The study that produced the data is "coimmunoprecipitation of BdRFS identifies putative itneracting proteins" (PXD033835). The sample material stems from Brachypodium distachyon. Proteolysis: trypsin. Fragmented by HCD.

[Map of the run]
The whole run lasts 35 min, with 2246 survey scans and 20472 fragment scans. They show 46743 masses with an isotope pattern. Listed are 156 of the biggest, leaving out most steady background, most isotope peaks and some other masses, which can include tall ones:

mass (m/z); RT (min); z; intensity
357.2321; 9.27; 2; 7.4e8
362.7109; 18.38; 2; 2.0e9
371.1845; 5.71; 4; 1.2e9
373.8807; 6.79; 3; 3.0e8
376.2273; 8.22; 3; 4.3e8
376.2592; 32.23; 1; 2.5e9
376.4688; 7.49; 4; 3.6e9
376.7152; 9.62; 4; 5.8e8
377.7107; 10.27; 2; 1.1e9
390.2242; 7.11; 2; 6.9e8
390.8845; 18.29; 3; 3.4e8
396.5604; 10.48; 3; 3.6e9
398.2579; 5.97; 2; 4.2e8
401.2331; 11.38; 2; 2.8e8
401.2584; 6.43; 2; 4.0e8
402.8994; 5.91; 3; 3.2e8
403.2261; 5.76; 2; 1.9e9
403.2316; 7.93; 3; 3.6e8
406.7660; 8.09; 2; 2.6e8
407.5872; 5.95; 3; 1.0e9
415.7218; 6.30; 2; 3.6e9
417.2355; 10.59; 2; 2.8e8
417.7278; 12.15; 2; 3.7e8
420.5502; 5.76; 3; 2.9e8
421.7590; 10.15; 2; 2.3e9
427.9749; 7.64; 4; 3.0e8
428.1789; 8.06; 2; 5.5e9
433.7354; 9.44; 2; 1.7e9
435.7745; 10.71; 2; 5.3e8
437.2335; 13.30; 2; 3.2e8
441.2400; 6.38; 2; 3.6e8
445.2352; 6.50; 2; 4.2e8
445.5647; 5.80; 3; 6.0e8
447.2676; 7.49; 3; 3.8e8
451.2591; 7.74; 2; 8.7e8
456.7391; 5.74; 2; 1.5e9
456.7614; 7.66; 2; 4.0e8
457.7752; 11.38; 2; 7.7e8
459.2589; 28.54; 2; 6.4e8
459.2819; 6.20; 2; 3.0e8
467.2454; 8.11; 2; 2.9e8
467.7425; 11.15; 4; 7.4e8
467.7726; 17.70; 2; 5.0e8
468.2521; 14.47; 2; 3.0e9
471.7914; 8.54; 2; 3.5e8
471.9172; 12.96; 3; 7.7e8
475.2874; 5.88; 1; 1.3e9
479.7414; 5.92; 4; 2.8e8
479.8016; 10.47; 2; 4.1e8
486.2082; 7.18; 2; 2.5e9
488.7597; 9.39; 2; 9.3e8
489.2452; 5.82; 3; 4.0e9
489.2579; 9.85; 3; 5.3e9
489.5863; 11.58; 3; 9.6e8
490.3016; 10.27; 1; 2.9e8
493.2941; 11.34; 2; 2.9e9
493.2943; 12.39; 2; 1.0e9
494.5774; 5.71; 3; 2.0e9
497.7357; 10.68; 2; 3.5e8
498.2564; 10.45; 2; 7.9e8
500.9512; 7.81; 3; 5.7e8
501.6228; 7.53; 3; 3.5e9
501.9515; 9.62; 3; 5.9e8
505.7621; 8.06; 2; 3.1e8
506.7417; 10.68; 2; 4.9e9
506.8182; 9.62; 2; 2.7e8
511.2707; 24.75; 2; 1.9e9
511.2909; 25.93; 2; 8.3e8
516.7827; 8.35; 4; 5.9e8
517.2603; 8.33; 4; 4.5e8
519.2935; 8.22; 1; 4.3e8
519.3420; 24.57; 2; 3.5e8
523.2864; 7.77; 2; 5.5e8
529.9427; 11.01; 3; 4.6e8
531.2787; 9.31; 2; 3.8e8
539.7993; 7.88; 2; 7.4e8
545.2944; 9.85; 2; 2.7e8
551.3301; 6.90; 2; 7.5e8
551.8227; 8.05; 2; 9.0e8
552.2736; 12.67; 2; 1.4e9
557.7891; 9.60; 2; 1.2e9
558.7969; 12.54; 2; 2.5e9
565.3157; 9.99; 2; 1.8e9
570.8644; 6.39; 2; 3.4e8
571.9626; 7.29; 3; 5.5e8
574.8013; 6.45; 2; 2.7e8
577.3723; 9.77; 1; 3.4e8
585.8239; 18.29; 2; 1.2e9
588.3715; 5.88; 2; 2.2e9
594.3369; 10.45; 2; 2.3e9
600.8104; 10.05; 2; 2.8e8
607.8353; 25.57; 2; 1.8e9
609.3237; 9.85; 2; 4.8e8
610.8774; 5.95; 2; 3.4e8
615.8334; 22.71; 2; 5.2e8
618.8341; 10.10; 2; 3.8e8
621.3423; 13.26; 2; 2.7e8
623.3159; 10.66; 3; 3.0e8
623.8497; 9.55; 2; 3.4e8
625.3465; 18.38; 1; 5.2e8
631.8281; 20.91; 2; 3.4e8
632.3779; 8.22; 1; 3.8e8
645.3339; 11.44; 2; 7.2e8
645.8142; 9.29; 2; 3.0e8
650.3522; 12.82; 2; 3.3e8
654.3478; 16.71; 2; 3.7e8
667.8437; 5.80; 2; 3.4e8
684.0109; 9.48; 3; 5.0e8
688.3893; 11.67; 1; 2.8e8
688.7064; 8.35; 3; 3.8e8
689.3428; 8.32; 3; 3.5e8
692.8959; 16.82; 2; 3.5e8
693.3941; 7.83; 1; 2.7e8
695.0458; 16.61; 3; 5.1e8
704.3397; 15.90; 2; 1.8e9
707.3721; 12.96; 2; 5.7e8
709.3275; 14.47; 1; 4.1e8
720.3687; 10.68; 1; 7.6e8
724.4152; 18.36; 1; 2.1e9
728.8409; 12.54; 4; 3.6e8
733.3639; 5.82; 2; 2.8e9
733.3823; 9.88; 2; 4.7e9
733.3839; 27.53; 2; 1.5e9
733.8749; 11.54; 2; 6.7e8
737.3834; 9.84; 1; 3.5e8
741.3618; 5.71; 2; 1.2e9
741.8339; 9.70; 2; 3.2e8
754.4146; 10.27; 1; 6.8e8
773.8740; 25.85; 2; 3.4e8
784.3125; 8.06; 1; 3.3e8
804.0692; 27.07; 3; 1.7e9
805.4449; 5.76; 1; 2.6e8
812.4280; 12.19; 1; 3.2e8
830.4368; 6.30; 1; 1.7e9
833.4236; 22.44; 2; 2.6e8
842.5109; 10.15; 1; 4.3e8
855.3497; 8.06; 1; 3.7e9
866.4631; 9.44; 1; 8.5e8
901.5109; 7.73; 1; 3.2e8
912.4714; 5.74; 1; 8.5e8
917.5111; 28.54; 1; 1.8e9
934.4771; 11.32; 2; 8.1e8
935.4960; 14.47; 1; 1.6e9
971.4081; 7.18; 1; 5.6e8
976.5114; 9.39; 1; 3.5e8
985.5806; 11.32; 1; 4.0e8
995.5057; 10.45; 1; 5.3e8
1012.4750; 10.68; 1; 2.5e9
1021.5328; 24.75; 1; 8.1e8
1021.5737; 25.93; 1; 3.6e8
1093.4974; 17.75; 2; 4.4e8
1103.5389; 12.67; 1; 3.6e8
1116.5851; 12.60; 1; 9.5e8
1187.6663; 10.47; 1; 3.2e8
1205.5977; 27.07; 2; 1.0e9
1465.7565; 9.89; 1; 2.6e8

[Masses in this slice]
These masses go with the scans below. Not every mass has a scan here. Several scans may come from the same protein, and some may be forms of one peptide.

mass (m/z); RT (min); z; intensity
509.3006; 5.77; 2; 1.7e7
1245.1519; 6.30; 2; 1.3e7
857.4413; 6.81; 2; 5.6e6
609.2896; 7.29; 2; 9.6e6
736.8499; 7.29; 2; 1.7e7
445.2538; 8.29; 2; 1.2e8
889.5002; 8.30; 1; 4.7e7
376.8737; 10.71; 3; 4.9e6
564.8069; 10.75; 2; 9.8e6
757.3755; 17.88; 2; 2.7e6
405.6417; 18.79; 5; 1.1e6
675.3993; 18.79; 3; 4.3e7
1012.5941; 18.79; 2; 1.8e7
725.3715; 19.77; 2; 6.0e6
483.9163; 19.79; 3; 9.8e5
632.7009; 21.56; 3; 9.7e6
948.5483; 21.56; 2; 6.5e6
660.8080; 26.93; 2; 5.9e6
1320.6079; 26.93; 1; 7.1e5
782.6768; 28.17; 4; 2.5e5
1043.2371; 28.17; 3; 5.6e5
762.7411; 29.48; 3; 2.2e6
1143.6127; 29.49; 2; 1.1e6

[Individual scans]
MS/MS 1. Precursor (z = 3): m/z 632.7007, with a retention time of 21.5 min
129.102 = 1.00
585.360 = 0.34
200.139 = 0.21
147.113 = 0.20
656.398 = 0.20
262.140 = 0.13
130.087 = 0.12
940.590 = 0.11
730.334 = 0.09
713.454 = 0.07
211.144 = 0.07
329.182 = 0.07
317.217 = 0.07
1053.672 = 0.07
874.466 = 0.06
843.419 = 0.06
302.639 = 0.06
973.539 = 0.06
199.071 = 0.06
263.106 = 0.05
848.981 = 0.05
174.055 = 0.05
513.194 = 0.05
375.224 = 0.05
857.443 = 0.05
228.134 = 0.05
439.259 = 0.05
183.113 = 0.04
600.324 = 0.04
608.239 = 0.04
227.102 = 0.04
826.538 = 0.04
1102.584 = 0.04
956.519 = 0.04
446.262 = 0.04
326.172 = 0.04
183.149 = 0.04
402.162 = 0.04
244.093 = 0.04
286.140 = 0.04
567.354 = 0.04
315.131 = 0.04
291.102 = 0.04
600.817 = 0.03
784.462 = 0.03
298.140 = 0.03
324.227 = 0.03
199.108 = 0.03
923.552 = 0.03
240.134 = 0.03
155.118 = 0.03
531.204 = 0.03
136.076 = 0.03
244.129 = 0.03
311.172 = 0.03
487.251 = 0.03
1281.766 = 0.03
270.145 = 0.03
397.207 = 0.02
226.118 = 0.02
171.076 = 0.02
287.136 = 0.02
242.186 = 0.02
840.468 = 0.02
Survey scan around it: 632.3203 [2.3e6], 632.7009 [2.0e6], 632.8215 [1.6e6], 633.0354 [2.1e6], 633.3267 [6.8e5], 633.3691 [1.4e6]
Proposed peptides:
- AKESAQDILNLKPLIDK | 0.99
Source protein: Oxygen-evolving enhancer protein 3, chloroplastic (BRADI_1g25430v3, A0A2K2DL07)
Ions assigned:
ion	m/z
y1-H2O+	129.10
y1-NH3+	130.09
y1+	147.11
b2-NH3+	183.11
int(PL-CO)	183.15
b2+	200.14
int(PL)	211.14
int(LN)	228.13
int(LK)	242.19
int(QD)	244.09
b5++	244.13
y2+	262.14
int(SAQ)	287.14
b3-H2O+	311.17
int(AQD)	315.13
int(PLI)	324.23
b3+	329.18
y3+	375.22
int(SAQD)	402.16
b5+	487.25
y5-H2O+	567.35
y5+	585.36
y6+	713.45
b7+	730.33
y14++	784.46
y7+	826.54
y15-NH3++	840.47
b8+	843.42
y15++	848.98
y8-NH3+	923.55
y8+	940.59
y9+	1053.67
y11+	1281.77

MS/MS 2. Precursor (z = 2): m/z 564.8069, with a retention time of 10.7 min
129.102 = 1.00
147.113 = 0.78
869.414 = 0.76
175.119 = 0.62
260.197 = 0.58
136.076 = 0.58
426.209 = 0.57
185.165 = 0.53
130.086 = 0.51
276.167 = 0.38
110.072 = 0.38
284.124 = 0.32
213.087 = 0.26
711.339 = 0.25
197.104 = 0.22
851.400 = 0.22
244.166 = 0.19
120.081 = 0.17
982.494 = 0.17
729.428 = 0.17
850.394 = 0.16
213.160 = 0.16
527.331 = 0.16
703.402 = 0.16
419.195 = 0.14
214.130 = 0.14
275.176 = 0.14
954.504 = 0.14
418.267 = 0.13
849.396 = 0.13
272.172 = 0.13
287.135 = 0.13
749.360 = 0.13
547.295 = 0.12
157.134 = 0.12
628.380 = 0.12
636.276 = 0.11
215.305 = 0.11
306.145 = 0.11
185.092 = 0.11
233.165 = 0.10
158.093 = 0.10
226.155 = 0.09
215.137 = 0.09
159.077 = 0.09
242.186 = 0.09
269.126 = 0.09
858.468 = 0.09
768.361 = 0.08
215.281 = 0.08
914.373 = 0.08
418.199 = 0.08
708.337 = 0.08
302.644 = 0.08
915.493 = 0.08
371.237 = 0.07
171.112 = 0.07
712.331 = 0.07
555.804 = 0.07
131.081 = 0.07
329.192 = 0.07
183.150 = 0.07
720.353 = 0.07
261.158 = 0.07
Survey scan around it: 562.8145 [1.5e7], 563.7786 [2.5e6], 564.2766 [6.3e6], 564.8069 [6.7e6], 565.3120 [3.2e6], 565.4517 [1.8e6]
Proposed peptides:
- ASYLRYDLK | 0.90
Source protein: Oxygen-evolving enhancer protein 3, chloroplastic (BRADI_1g25430v3, A0A2K2DL07)
Ions assigned:
ion	m/z
y1-H2O+	129.10
y1-NH3+	130.09
a2+	131.08
Imm-Y	136.08
y1+	147.11
b2+	159.08
y2-H2O+	242.19
y2+	260.20
b7-H2O++	426.21
p-H2O++	555.80
b7-H2O+	851.40
b7+	869.41
a8+	954.50
b8+	982.49

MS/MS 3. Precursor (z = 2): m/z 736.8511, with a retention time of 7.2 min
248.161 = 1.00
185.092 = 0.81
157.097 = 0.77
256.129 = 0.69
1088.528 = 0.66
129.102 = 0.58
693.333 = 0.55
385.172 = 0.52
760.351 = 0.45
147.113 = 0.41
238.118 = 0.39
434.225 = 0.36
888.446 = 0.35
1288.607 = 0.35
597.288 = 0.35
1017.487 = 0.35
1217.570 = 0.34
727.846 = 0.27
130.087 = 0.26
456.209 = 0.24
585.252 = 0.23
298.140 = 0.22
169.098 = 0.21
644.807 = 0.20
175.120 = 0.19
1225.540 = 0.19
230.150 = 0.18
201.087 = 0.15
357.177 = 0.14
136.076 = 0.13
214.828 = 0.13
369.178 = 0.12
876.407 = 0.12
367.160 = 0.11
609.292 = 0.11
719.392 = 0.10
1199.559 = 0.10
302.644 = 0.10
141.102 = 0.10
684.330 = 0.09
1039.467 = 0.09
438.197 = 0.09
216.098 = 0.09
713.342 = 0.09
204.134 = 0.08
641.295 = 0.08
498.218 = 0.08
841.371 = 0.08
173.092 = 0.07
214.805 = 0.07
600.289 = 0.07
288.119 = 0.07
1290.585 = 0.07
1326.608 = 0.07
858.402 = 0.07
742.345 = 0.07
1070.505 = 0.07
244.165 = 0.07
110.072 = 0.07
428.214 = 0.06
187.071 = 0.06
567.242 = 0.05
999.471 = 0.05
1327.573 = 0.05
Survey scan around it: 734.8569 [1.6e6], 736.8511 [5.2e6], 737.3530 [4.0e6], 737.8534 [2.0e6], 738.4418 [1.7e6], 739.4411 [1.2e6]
Proposed peptides:
- SPAEAEKYYGETK | 0.99
Source protein: Oxygen-evolving enhancer protein 3, chloroplastic (BRADI_1g25430v3, A0A2K2DL07)
Ions assigned:
ion	m/z
y1-H2O+	129.10
y1-NH3+	130.09
Imm-Y	136.08
int(PA-CO)	141.10
y1+	147.11
a2+	157.10
int(PA)	169.10
int(AE-CO)	173.09
b2+	185.09
int(GE)	187.07
int(AE)	201.09
y2-H2O+	230.15
b3-H2O+	238.12
y2+	248.16
b3+	256.13
int(GET)	288.12
int(PAE)	298.14
b7++	357.18
b4-H2O+	367.16
int(PAEA)	369.18
b4+	385.17
a5+	428.21
y4+	434.23
b5-H2O+	438.20
b5+	456.21
int(PAEAE)	498.22
b6-H2O+	567.24
b6+	585.25
y5+	597.29
y10-H2O++	600.29
y10++	609.29
y11++	644.81
y12-H2O++	684.33
y12++	693.33
b7+	713.34
p-H2O++	727.85
y6-H2O+	742.35
y6+	760.35
b8-H2O+	858.40
b8+	876.41
y7+	888.45
y8-H2O+	999.47
y8+	1017.49
b9+	1039.47
y9+	1088.53
y10-H2O+	1199.56
y10+	1217.57
b11+	1225.54
y11+	1288.61

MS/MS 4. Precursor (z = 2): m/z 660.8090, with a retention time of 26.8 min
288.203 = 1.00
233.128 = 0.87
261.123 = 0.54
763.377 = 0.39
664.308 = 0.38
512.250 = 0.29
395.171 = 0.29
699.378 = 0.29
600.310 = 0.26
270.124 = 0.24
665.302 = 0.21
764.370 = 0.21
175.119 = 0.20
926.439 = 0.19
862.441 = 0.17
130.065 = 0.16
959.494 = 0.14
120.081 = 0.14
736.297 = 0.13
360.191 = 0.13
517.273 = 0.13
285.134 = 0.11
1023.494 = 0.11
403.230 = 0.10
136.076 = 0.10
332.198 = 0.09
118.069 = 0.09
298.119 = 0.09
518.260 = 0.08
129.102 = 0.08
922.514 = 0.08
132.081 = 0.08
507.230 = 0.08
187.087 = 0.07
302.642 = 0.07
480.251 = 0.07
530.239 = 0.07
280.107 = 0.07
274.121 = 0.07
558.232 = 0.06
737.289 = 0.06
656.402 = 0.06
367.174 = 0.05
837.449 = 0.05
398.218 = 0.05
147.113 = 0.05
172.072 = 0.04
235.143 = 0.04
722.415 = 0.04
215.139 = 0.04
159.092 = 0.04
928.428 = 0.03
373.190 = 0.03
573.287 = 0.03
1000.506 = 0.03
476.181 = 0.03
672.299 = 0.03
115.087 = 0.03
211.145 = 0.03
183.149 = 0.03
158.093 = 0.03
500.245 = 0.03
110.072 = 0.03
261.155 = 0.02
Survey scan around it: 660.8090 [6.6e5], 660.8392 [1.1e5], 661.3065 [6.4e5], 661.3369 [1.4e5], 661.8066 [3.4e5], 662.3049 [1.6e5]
Proposed peptides:
- [-17.0265]-QWPYVM[+15.9949]NDLR | 0.99
Source protein: Oxygen-evolving enhancer protein 3, chloroplastic (BRADI_1g25430v3, A0A2K2DL07)
Ions assigned:
ion	m/z
Imm-Y	136.08
y1-NH3+	158.09
Imm-W	159.09
y1+	175.12
int(PY-CO)	233.13
int(PY)	261.12
a2+	270.12
b2-H2O+	280.11
y2+	288.20
b2+	298.12
int(PYV)	360.19
a3+	367.17
y6-H2O++	373.19
b3+	395.17
y3+	403.23
int(VM[+15.9949]ND)	476.18
y8-CH4SO++	480.25
y4-NH3+	500.25
int(PYVM[+15.9949])	507.23
y8++	512.25
y4+	517.27
a4+	530.24
b4+	558.23
y5-CH4SO+	600.31
y5+	664.31
y6-CH4SO+	699.38
int(PYVM[+15.9949]ND)	736.30
y6+	763.38
y7-CH4SO+	862.44
y7+	926.44
y8-CH4SO+	959.49
y8+	1023.49

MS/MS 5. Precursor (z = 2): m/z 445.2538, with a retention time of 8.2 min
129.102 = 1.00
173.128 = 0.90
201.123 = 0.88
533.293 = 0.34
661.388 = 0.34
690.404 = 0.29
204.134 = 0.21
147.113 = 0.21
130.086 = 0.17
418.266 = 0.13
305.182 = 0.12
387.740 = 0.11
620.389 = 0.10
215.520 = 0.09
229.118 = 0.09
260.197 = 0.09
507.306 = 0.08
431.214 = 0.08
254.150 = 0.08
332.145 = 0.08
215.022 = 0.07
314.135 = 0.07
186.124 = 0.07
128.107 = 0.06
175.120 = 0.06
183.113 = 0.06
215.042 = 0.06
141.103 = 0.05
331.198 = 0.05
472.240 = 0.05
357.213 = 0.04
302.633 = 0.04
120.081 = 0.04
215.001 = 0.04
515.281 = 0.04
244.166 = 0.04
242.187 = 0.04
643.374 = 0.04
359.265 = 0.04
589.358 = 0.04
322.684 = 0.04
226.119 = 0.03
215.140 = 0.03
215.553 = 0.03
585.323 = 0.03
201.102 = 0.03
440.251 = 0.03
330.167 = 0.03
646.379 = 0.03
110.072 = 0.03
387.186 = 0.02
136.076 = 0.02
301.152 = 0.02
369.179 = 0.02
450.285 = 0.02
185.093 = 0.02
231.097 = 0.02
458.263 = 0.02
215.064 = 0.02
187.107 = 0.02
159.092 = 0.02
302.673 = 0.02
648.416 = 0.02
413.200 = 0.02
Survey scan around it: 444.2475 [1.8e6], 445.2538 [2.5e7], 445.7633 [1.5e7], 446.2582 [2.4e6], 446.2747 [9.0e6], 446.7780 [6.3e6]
Proposed peptides:
- DLKDLTGK | 0.99
Source protein: Oxygen-evolving enhancer protein 3, chloroplastic (BRADI_1g25430v3, A0A2K2DL07)
Ions assigned:
ion	m/z
y1-H2O+	129.10
y1-NH3+	130.09
y1+	147.11
y2-H2O+	186.12
y2-NH3+	187.11
a2+	201.12
y2+	204.13
int(LT)	215.14
b2+	229.12
int(LK)	242.19
y3+	305.18
y6-NH3++	322.68
int(DLT)	330.17
y6++	331.20
b3+	357.21
int(DLTG)	387.19
y7++	387.74
y4+	418.27
int(KDLT)	458.26
b4+	472.24
y5-H2O+	515.28
y5+	533.29
b5+	585.32
y6-H2O+	643.37
y6+	661.39

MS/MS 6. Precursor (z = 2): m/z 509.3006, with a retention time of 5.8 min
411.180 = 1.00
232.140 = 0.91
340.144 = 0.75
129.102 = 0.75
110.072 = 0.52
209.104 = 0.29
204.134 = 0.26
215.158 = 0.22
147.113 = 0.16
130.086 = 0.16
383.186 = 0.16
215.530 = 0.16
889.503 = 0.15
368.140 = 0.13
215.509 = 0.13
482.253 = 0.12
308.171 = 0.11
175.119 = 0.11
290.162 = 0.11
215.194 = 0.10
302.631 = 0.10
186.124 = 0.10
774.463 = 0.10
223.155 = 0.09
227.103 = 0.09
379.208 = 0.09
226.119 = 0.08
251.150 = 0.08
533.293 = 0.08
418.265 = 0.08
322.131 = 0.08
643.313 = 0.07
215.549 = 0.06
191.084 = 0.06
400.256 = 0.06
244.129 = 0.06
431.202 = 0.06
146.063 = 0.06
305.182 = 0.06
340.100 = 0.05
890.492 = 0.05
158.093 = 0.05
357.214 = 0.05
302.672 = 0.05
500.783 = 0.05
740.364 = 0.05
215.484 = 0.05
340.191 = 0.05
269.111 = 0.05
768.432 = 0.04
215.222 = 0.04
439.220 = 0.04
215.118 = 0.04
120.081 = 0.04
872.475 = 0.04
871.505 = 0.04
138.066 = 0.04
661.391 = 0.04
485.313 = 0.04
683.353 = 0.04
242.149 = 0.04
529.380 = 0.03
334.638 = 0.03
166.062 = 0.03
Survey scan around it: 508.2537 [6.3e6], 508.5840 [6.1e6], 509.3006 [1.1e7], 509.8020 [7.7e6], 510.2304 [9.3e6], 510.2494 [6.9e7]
Against scan 5, the neutral mass is about 128.09 Da heavier. Recurring here: that scan's y1+, y2+, y3+, y4+, y5+ and y6+. Shifted by that mass: that scan's b2+ to 357.21 (b3+ here), b3+ to 485.31 (b4+ here).
Proposed peptides:
- KDLKDLTGK | 0.99
Source protein: Oxygen-evolving enhancer protein 3, chloroplastic (BRADI_1g25430v3, A0A2K2DL07)
Ions assigned:
ion	m/z
y1-H2O+	129.10
y1-NH3+	130.09
y1+	147.11
y2-H2O+	186.12
y2+	204.13
b2-H2O+	226.12
b2-NH3+	227.10
b2+	244.13
y3+	305.18
b3-NH3+	340.19
b3+	357.21
y4-H2O+	400.26
y4+	418.27
b4+	485.31
p-NH3++	500.78
y5+	533.29
y6+	661.39
y7+	774.46
y8-NH3+	872.48
y8+	889.50

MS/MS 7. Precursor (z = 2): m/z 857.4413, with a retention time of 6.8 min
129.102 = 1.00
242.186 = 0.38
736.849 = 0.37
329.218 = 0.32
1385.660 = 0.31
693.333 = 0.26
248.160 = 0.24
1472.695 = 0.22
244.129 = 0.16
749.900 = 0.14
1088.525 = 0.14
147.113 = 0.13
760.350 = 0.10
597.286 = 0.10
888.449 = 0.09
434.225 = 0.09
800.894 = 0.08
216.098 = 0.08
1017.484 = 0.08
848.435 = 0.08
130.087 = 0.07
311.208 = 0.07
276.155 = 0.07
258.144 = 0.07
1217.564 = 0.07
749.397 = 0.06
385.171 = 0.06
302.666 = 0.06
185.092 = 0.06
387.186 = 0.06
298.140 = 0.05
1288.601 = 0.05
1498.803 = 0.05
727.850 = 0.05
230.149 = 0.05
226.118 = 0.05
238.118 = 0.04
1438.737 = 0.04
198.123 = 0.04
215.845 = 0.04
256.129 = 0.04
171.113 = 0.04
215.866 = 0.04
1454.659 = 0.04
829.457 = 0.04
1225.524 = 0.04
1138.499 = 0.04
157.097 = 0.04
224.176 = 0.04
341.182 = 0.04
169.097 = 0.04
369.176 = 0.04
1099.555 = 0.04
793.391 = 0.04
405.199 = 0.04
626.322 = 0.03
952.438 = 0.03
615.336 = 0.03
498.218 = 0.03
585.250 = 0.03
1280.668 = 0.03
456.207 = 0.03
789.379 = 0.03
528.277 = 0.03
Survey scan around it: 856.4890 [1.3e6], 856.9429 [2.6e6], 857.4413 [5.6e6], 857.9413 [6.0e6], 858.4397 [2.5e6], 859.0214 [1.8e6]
Relative to scan 3, the neutral mass is about 241.18 Da heavier. Recurring here: that scan's y5+, y6+, y7+, y8+, y9+, y10+, y11+ and y12++.
Proposed peptides:
- IKSPAEAEKYYGETK | 0.99
Source protein: Oxygen-evolving enhancer protein 3, chloroplastic (BRADI_1g25430v3, A0A2K2DL07)
Ions assigned:
ion	m/z
y1-H2O+	129.10
y1-NH3+	130.09
y1+	147.11
int(SP-CO)	157.10
int(PA)	169.10
int(SP)	185.09
b2-H2O+	224.18
y2-H2O+	230.15
int(SPA-H2O)	238.12
b2+	242.19
y2+	248.16
int(SPA)	256.13
int(EK)	258.14
int(PAE)	298.14
b3-H2O+	311.21
b3+	329.22
int(PAEA)	369.18
int(SPAE)	385.17
y4+	434.23
int(PAEAE)	498.22
y5+	597.29
y12++	693.33
y13-H2O++	727.85
y13++	736.85
y6+	760.35
y14++	800.89
p-H2O++	848.44
y7+	888.45
y8+	1017.48
y9+	1088.53
y10+	1217.56
y11+	1288.60
y12+	1385.66
y13+	1472.70

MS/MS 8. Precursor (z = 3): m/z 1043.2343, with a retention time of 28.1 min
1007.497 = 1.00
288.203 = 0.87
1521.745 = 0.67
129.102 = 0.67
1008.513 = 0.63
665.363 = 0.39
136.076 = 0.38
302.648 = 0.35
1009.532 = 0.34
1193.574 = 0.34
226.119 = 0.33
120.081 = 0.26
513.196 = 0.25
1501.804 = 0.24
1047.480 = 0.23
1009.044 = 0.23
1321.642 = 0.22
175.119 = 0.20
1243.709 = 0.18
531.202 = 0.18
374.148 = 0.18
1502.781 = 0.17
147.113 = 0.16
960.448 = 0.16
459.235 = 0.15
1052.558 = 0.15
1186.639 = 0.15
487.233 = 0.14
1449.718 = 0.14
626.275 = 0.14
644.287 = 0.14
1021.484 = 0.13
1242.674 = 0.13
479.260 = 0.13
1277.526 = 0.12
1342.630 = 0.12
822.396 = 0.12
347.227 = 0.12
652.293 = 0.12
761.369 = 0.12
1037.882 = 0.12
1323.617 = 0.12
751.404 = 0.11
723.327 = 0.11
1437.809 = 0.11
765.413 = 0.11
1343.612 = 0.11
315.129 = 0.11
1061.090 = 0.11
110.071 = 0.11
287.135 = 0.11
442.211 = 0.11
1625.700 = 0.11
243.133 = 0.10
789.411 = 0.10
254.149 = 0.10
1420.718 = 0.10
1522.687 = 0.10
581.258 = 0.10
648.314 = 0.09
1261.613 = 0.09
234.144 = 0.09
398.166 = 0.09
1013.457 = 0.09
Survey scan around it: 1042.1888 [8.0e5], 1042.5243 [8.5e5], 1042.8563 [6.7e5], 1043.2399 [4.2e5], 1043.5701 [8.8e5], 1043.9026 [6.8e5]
Proposed peptides:
- ESAQDILNLKPLIDKKQWPYVMNDLR | 0.90
Source protein: Oxygen-evolving enhancer protein 3, chloroplastic (BRADI_1g25430v3, A0A2K2DL07)
Ions assigned:
ion	m/z
Imm-Y	136.08
y1+	175.12
int(SAQ)	287.14
y2+	288.20
int(AQD)	315.13
b4-H2O+	398.17
b5-H2O+	513.20
b5+	531.20
b6-H2O+	626.28
b6+	644.29
y5+	648.31
y12++	789.41
y8+	1007.50
b18-NH3++	1052.56
b18++	1061.09
y9+	1193.57
y20++	1242.67
y10+	1321.64
b24++	1420.72
y11+	1449.72

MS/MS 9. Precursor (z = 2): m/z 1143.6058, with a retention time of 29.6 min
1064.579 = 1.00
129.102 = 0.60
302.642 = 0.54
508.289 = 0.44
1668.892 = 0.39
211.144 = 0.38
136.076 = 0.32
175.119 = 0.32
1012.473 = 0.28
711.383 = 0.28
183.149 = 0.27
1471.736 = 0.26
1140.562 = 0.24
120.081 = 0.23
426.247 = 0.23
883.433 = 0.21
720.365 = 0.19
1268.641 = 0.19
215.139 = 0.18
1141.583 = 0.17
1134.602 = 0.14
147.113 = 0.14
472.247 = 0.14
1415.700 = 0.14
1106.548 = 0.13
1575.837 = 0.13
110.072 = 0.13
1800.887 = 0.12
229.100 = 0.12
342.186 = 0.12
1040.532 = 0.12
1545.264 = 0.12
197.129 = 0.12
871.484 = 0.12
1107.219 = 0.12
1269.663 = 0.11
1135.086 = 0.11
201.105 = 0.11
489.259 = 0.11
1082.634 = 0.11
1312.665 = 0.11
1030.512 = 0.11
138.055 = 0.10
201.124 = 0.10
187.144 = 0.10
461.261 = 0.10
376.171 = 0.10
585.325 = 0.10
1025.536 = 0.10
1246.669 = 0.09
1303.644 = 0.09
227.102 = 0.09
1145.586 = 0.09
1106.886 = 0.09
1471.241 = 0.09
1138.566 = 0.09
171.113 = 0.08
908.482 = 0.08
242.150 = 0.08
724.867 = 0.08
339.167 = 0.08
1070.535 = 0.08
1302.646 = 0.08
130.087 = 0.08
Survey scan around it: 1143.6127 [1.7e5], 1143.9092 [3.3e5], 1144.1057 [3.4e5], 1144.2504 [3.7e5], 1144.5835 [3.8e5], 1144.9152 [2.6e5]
Against scan 5, this peptide measures about 1396.70 Da heavier. Shared peaks include scan 5's b4+, b5+ and y1+.
Proposed peptides:
- DLKDLTGKLFDTLDGLDHAAK | 0.90
Source protein: Oxygen-evolving enhancer protein 3, chloroplastic (BRADI_1g25430v3, A0A2K2DL07)
Ions assigned:
ion	m/z
Imm-H	110.07
Imm-F	120.08
y1-H2O+	129.10
y1-NH3+	130.09
y1+	147.11
a2+	201.12
y4+	426.25
b4+	472.25
b5+	585.33
y7+	711.38
b8+	871.48
y10+	1040.53
b20++	1070.54
p-H2O++	1134.60
p-NH3++	1135.09
b11+	1246.67
y12+	1302.65
y12+ M+1	1303.64
y13+	1415.70
b14+	1575.84

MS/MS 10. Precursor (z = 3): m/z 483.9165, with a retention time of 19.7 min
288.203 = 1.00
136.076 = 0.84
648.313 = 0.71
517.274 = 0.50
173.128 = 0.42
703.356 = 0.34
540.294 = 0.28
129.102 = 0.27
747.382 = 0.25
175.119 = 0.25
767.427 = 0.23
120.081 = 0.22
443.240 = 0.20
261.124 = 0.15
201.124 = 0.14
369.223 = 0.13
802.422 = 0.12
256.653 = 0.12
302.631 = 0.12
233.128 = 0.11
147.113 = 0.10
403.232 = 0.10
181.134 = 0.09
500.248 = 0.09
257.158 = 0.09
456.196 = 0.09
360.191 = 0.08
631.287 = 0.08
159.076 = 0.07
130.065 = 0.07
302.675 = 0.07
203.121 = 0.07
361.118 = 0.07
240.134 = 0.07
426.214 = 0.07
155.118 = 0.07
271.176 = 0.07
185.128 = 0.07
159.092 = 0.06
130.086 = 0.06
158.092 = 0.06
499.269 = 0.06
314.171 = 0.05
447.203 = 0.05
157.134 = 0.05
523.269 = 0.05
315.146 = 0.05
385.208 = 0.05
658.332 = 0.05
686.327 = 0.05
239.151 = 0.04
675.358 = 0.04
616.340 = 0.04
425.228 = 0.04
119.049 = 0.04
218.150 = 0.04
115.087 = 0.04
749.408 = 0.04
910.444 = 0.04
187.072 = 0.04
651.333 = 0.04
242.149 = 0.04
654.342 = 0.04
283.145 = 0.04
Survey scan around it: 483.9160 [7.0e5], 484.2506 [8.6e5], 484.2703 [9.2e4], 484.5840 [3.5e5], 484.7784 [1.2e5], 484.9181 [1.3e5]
Against scan 8, this peptide measures about 1677.95 Da lighter. Shared peaks include scan 8's y1+, y2+ and y5+.
Proposed peptides:
- KQWPYVMNDLR | 0.99
Source protein: Oxygen-evolving enhancer protein 3, chloroplastic (BRADI_1g25430v3, A0A2K2DL07)
Ions assigned:
ion	m/z
Imm-Y	136.08
y1-NH3+	158.09
Imm-W	159.09
y1+	175.12
int(PY-CO)	233.13
b2-H2O+	239.15
b2-NH3+	240.13
b2+	257.16
int(PY)	261.12
y2-NH3+	271.18
y2+	288.20
int(QW)	315.15
int(PYV)	360.19
int(MND)	361.12
y3+	403.23
b3-H2O+	425.23
b3-NH3+	426.21
b3+	443.24
int(WPY)	447.20
y4-NH3+	500.25
y4+	517.27
b4-NH3+	523.27
b4+	540.29
y5-NH3+	631.29
y5+	648.31
a5+	675.36
b5-NH3+	686.33
b5+	703.36
y6+	747.38
b6+	802.42
y7+	910.44

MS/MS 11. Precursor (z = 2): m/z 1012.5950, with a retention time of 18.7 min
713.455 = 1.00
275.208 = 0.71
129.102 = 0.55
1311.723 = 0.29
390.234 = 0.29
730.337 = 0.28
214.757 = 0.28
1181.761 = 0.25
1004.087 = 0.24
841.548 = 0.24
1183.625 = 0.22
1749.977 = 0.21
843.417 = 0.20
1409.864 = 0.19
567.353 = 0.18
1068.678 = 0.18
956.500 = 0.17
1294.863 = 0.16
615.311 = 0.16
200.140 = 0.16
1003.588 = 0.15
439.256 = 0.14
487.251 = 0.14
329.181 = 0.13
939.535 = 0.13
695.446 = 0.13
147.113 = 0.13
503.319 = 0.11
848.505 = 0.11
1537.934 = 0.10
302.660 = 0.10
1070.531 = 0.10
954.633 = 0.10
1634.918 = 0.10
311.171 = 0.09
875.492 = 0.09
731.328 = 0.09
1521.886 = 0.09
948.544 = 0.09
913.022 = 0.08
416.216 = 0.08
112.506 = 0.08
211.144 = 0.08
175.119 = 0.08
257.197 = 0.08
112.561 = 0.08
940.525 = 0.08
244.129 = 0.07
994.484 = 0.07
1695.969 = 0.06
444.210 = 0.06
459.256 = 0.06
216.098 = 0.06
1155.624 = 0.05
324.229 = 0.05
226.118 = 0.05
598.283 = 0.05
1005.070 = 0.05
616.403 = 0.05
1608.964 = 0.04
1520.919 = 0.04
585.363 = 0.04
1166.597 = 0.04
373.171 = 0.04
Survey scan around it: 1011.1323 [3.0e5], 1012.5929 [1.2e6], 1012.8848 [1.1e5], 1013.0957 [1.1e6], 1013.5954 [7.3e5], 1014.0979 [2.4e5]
Compared with scan 1, this peptide measures about 128.10 Da heavier. Recurring here: scan 1's b2+, b3+, b5+, b7+, b8+ and y1+. Shifted by that mass: that scan's y2+ to 390.23 (y3+ here), y3+ to 503.32 (y4+ here), y5+ to 713.46 (y6+ here), y6+ to 841.55 (y7+ here), y7+ to 954.63 (y8+ here).
Proposed peptides:
- AKESAQDILNLKPLIDKK | 0.99
Source protein: Oxygen-evolving enhancer protein 3, chloroplastic (BRADI_1g25430v3, A0A2K2DL07)
Ions assigned:
ion	m/z
y1-H2O+	129.10
y1+	147.11
b2+	200.14
int(PL)	211.14
int(DK)	244.13
y2-H2O+	257.20
y2+	275.21
b3-H2O+	311.17
int(PLI)	324.23
b3+	329.18
y3+	390.23
b4+	416.22
int(PLID)	439.26
a5+	459.26
b5+	487.25
y4+	503.32
int(PLIDK)	567.35
b6-NH3+	598.28
b6+	615.31
y5+	616.40
y6-H2O+	695.45
y6+	713.46
b7+	730.34
y7+	841.55
b8+	843.42
y15++	848.51
b16++	875.49
y16++	913.02
b17++	939.54
y8+	954.63
b9+	956.50
p-H2O++	1003.59
p-NH3++	1004.09
y9+	1068.68
b10+	1070.53
b11-NH3+	1166.60
y10+	1181.76
b11+	1183.63
y11+	1294.86
b12+	1311.72
y12+	1409.86
y13-NH3+	1520.92
y13+	1537.93
y14+	1608.96
b16+	1749.98

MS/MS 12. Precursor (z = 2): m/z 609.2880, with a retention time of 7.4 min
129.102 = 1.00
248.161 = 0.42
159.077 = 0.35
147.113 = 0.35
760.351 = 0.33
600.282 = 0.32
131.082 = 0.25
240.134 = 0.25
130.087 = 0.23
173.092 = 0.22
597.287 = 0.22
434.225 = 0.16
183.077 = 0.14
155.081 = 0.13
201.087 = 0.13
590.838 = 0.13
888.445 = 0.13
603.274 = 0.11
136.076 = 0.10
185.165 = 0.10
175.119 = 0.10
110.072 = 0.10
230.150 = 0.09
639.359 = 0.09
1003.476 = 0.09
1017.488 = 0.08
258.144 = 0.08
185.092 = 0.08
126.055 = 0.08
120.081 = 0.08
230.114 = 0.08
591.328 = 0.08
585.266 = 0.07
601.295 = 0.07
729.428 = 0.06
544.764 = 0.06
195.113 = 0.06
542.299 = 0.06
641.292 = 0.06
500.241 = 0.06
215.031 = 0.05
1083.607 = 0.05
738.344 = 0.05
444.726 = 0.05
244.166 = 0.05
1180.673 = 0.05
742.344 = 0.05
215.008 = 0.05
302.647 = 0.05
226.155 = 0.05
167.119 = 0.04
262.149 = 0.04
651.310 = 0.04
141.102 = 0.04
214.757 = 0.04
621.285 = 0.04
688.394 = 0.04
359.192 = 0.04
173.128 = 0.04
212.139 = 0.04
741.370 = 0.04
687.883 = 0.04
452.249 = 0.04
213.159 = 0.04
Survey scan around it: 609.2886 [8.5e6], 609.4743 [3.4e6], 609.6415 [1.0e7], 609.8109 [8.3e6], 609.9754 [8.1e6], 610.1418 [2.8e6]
Compared with scan 3, this peptide measures about 255.13 Da lighter. The two peak together, so the shorter may have broken off the longer in the ion source. Recurring here: that scan's y1+, y2+, y4+, y5+, y6+, y7+ and y8+. Shifted by that mass: scan 3's b5+ to 201.09 (b2+ here), b8+ to 621.29 (b5+ here).
Proposed peptides:
- EAEKYYGETK | 0.99
Source protein: Oxygen-evolving enhancer protein 3, chloroplastic (BRADI_1g25430v3, A0A2K2DL07)
Ions assigned:
ion	m/z
y1-H2O+	129.10
y1-NH3+	130.09
Imm-Y	136.08
y1+	147.11
a2+	173.09
b2-H2O+	183.08
b2+	201.09
y2-H2O+	230.15
int(EK-H2O)	240.13
y2+	248.16
int(EK)	258.14
y3-H2O+	359.19
y4+	434.23
y7++	444.73
y8-H2O++	500.24
y9++	544.76
y5+	597.29
p-H2O++	600.28
b5-H2O+	603.27
b5+	621.29
y6-H2O+	742.34
y6+	760.35
y7+	888.45
y8+	1017.49

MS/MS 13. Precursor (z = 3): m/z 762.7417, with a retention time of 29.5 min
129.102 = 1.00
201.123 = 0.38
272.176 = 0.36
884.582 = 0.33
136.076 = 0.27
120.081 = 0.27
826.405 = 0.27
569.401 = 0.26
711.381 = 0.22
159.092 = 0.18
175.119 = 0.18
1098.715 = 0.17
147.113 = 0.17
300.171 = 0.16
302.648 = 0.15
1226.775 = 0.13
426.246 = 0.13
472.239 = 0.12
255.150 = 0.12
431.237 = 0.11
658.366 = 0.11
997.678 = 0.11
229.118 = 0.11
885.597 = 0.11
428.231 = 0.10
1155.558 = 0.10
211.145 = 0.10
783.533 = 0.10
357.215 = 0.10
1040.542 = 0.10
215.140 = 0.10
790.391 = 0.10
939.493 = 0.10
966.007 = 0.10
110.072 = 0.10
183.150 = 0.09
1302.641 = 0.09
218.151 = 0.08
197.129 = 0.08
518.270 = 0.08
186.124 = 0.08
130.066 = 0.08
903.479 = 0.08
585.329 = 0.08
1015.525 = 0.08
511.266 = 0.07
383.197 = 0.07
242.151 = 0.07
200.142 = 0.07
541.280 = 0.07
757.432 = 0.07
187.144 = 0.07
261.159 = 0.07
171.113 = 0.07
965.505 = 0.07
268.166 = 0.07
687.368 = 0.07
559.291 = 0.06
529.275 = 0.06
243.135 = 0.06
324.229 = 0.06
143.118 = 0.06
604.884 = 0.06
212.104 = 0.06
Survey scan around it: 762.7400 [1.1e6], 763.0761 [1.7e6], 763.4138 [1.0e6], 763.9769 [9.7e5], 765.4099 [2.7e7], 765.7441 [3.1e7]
Same neutral mass as scan 9, in a different charge state and at about the same time. Recurring here: that scan's b4+, b5+, y1+, y4+, y7+, y10+ and y12+.
Proposed peptides:
- DLKDLTGKLFDTLDGLDHAAK | 0.99
Source protein: Oxygen-evolving enhancer protein 3, chloroplastic (BRADI_1g25430v3, A0A2K2DL07)
Ions assigned:
ion	m/z
Imm-H	110.07
Imm-F	120.08
y1-H2O+	129.10
y1+	147.11
y2-H2O+	200.14
a2+	201.12
y2+	218.15
b2+	229.12
b3+	357.22
y4+	426.25
b4+	472.24
y5+	541.28
b5+	585.33
y7+	711.38
y8+	826.41
y9+	939.49
y18++	965.51
y18++ M+1	966.01
y10+	1040.54
y11+	1155.56
y12+	1302.64

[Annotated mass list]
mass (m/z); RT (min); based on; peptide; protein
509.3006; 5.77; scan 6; KDLKDLTGK; Oxygen-evolving enhancer protein 3, chloroplastic (A0A2K2DL07)
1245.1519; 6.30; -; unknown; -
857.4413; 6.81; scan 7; IKSPAEAEKYYGETK; Oxygen-evolving enhancer protein 3, chloroplastic (A0A2K2DL07)
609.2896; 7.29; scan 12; EAEKYYGETK; Oxygen-evolving enhancer protein 3, chloroplastic (A0A2K2DL07)
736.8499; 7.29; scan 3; SPAEAEKYYGETK; Oxygen-evolving enhancer protein 3, chloroplastic (A0A2K2DL07)
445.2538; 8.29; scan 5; DLKDLTGK; Oxygen-evolving enhancer protein 3, chloroplastic (A0A2K2DL07)
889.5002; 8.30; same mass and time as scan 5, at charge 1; DLKDLTGK; Oxygen-evolving enhancer protein 3, chloroplastic (A0A2K2DL07)
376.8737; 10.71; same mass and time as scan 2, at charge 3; ASYLRYDLK; Oxygen-evolving enhancer protein 3, chloroplastic (A0A2K2DL07)
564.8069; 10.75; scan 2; ASYLRYDLK; Oxygen-evolving enhancer protein 3, chloroplastic (A0A2K2DL07)
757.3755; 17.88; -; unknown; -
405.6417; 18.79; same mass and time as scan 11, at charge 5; AKESAQDILNLKPLIDKK; Oxygen-evolving enhancer protein 3, chloroplastic (A0A2K2DL07)
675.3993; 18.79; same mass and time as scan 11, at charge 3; AKESAQDILNLKPLIDKK; Oxygen-evolving enhancer protein 3, chloroplastic (A0A2K2DL07)
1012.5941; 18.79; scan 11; AKESAQDILNLKPLIDKK; Oxygen-evolving enhancer protein 3, chloroplastic (A0A2K2DL07)
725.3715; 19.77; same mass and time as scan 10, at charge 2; KQWPYVMNDLR; Oxygen-evolving enhancer protein 3, chloroplastic (A0A2K2DL07)
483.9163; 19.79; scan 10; KQWPYVMNDLR; Oxygen-evolving enhancer protein 3, chloroplastic (A0A2K2DL07)
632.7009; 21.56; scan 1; AKESAQDILNLKPLIDK; Oxygen-evolving enhancer protein 3, chloroplastic (A0A2K2DL07)
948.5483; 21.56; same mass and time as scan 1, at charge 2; AKESAQDILNLKPLIDK; Oxygen-evolving enhancer protein 3, chloroplastic (A0A2K2DL07)
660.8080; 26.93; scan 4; [-17.0265]-QWPYVM[+15.9949]NDLR; Oxygen-evolving enhancer protein 3, chloroplastic (A0A2K2DL07)
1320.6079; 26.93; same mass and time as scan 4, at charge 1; [-17.0265]-QWPYVM[+15.9949]NDLR; Oxygen-evolving enhancer protein 3, chloroplastic (A0A2K2DL07)
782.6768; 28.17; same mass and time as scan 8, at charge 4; ESAQDILNLKPLIDKKQWPYVMNDLR; Oxygen-evolving enhancer protein 3, chloroplastic (A0A2K2DL07)
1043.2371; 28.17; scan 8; ESAQDILNLKPLIDKKQWPYVMNDLR; Oxygen-evolving enhancer protein 3, chloroplastic (A0A2K2DL07)
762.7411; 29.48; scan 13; DLKDLTGKLFDTLDGLDHAAK; Oxygen-evolving enhancer protein 3, chloroplastic (A0A2K2DL07)
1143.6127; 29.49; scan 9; DLKDLTGKLFDTLDGLDHAAK; Oxygen-evolving enhancer protein 3, chloroplastic (A0A2K2DL07)

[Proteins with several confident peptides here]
- Scans 1, 2, 3, 4, 5, 6, 7, 8, 9, 10, 11, 12 and 13: 12 peptides of Oxygen-evolving enhancer protein 3, chloroplastic (BRADI_1g25430v3, A0A2K2DL07). These scans cover residues 172-199, 202-210 and 223-259 of its 270 residues.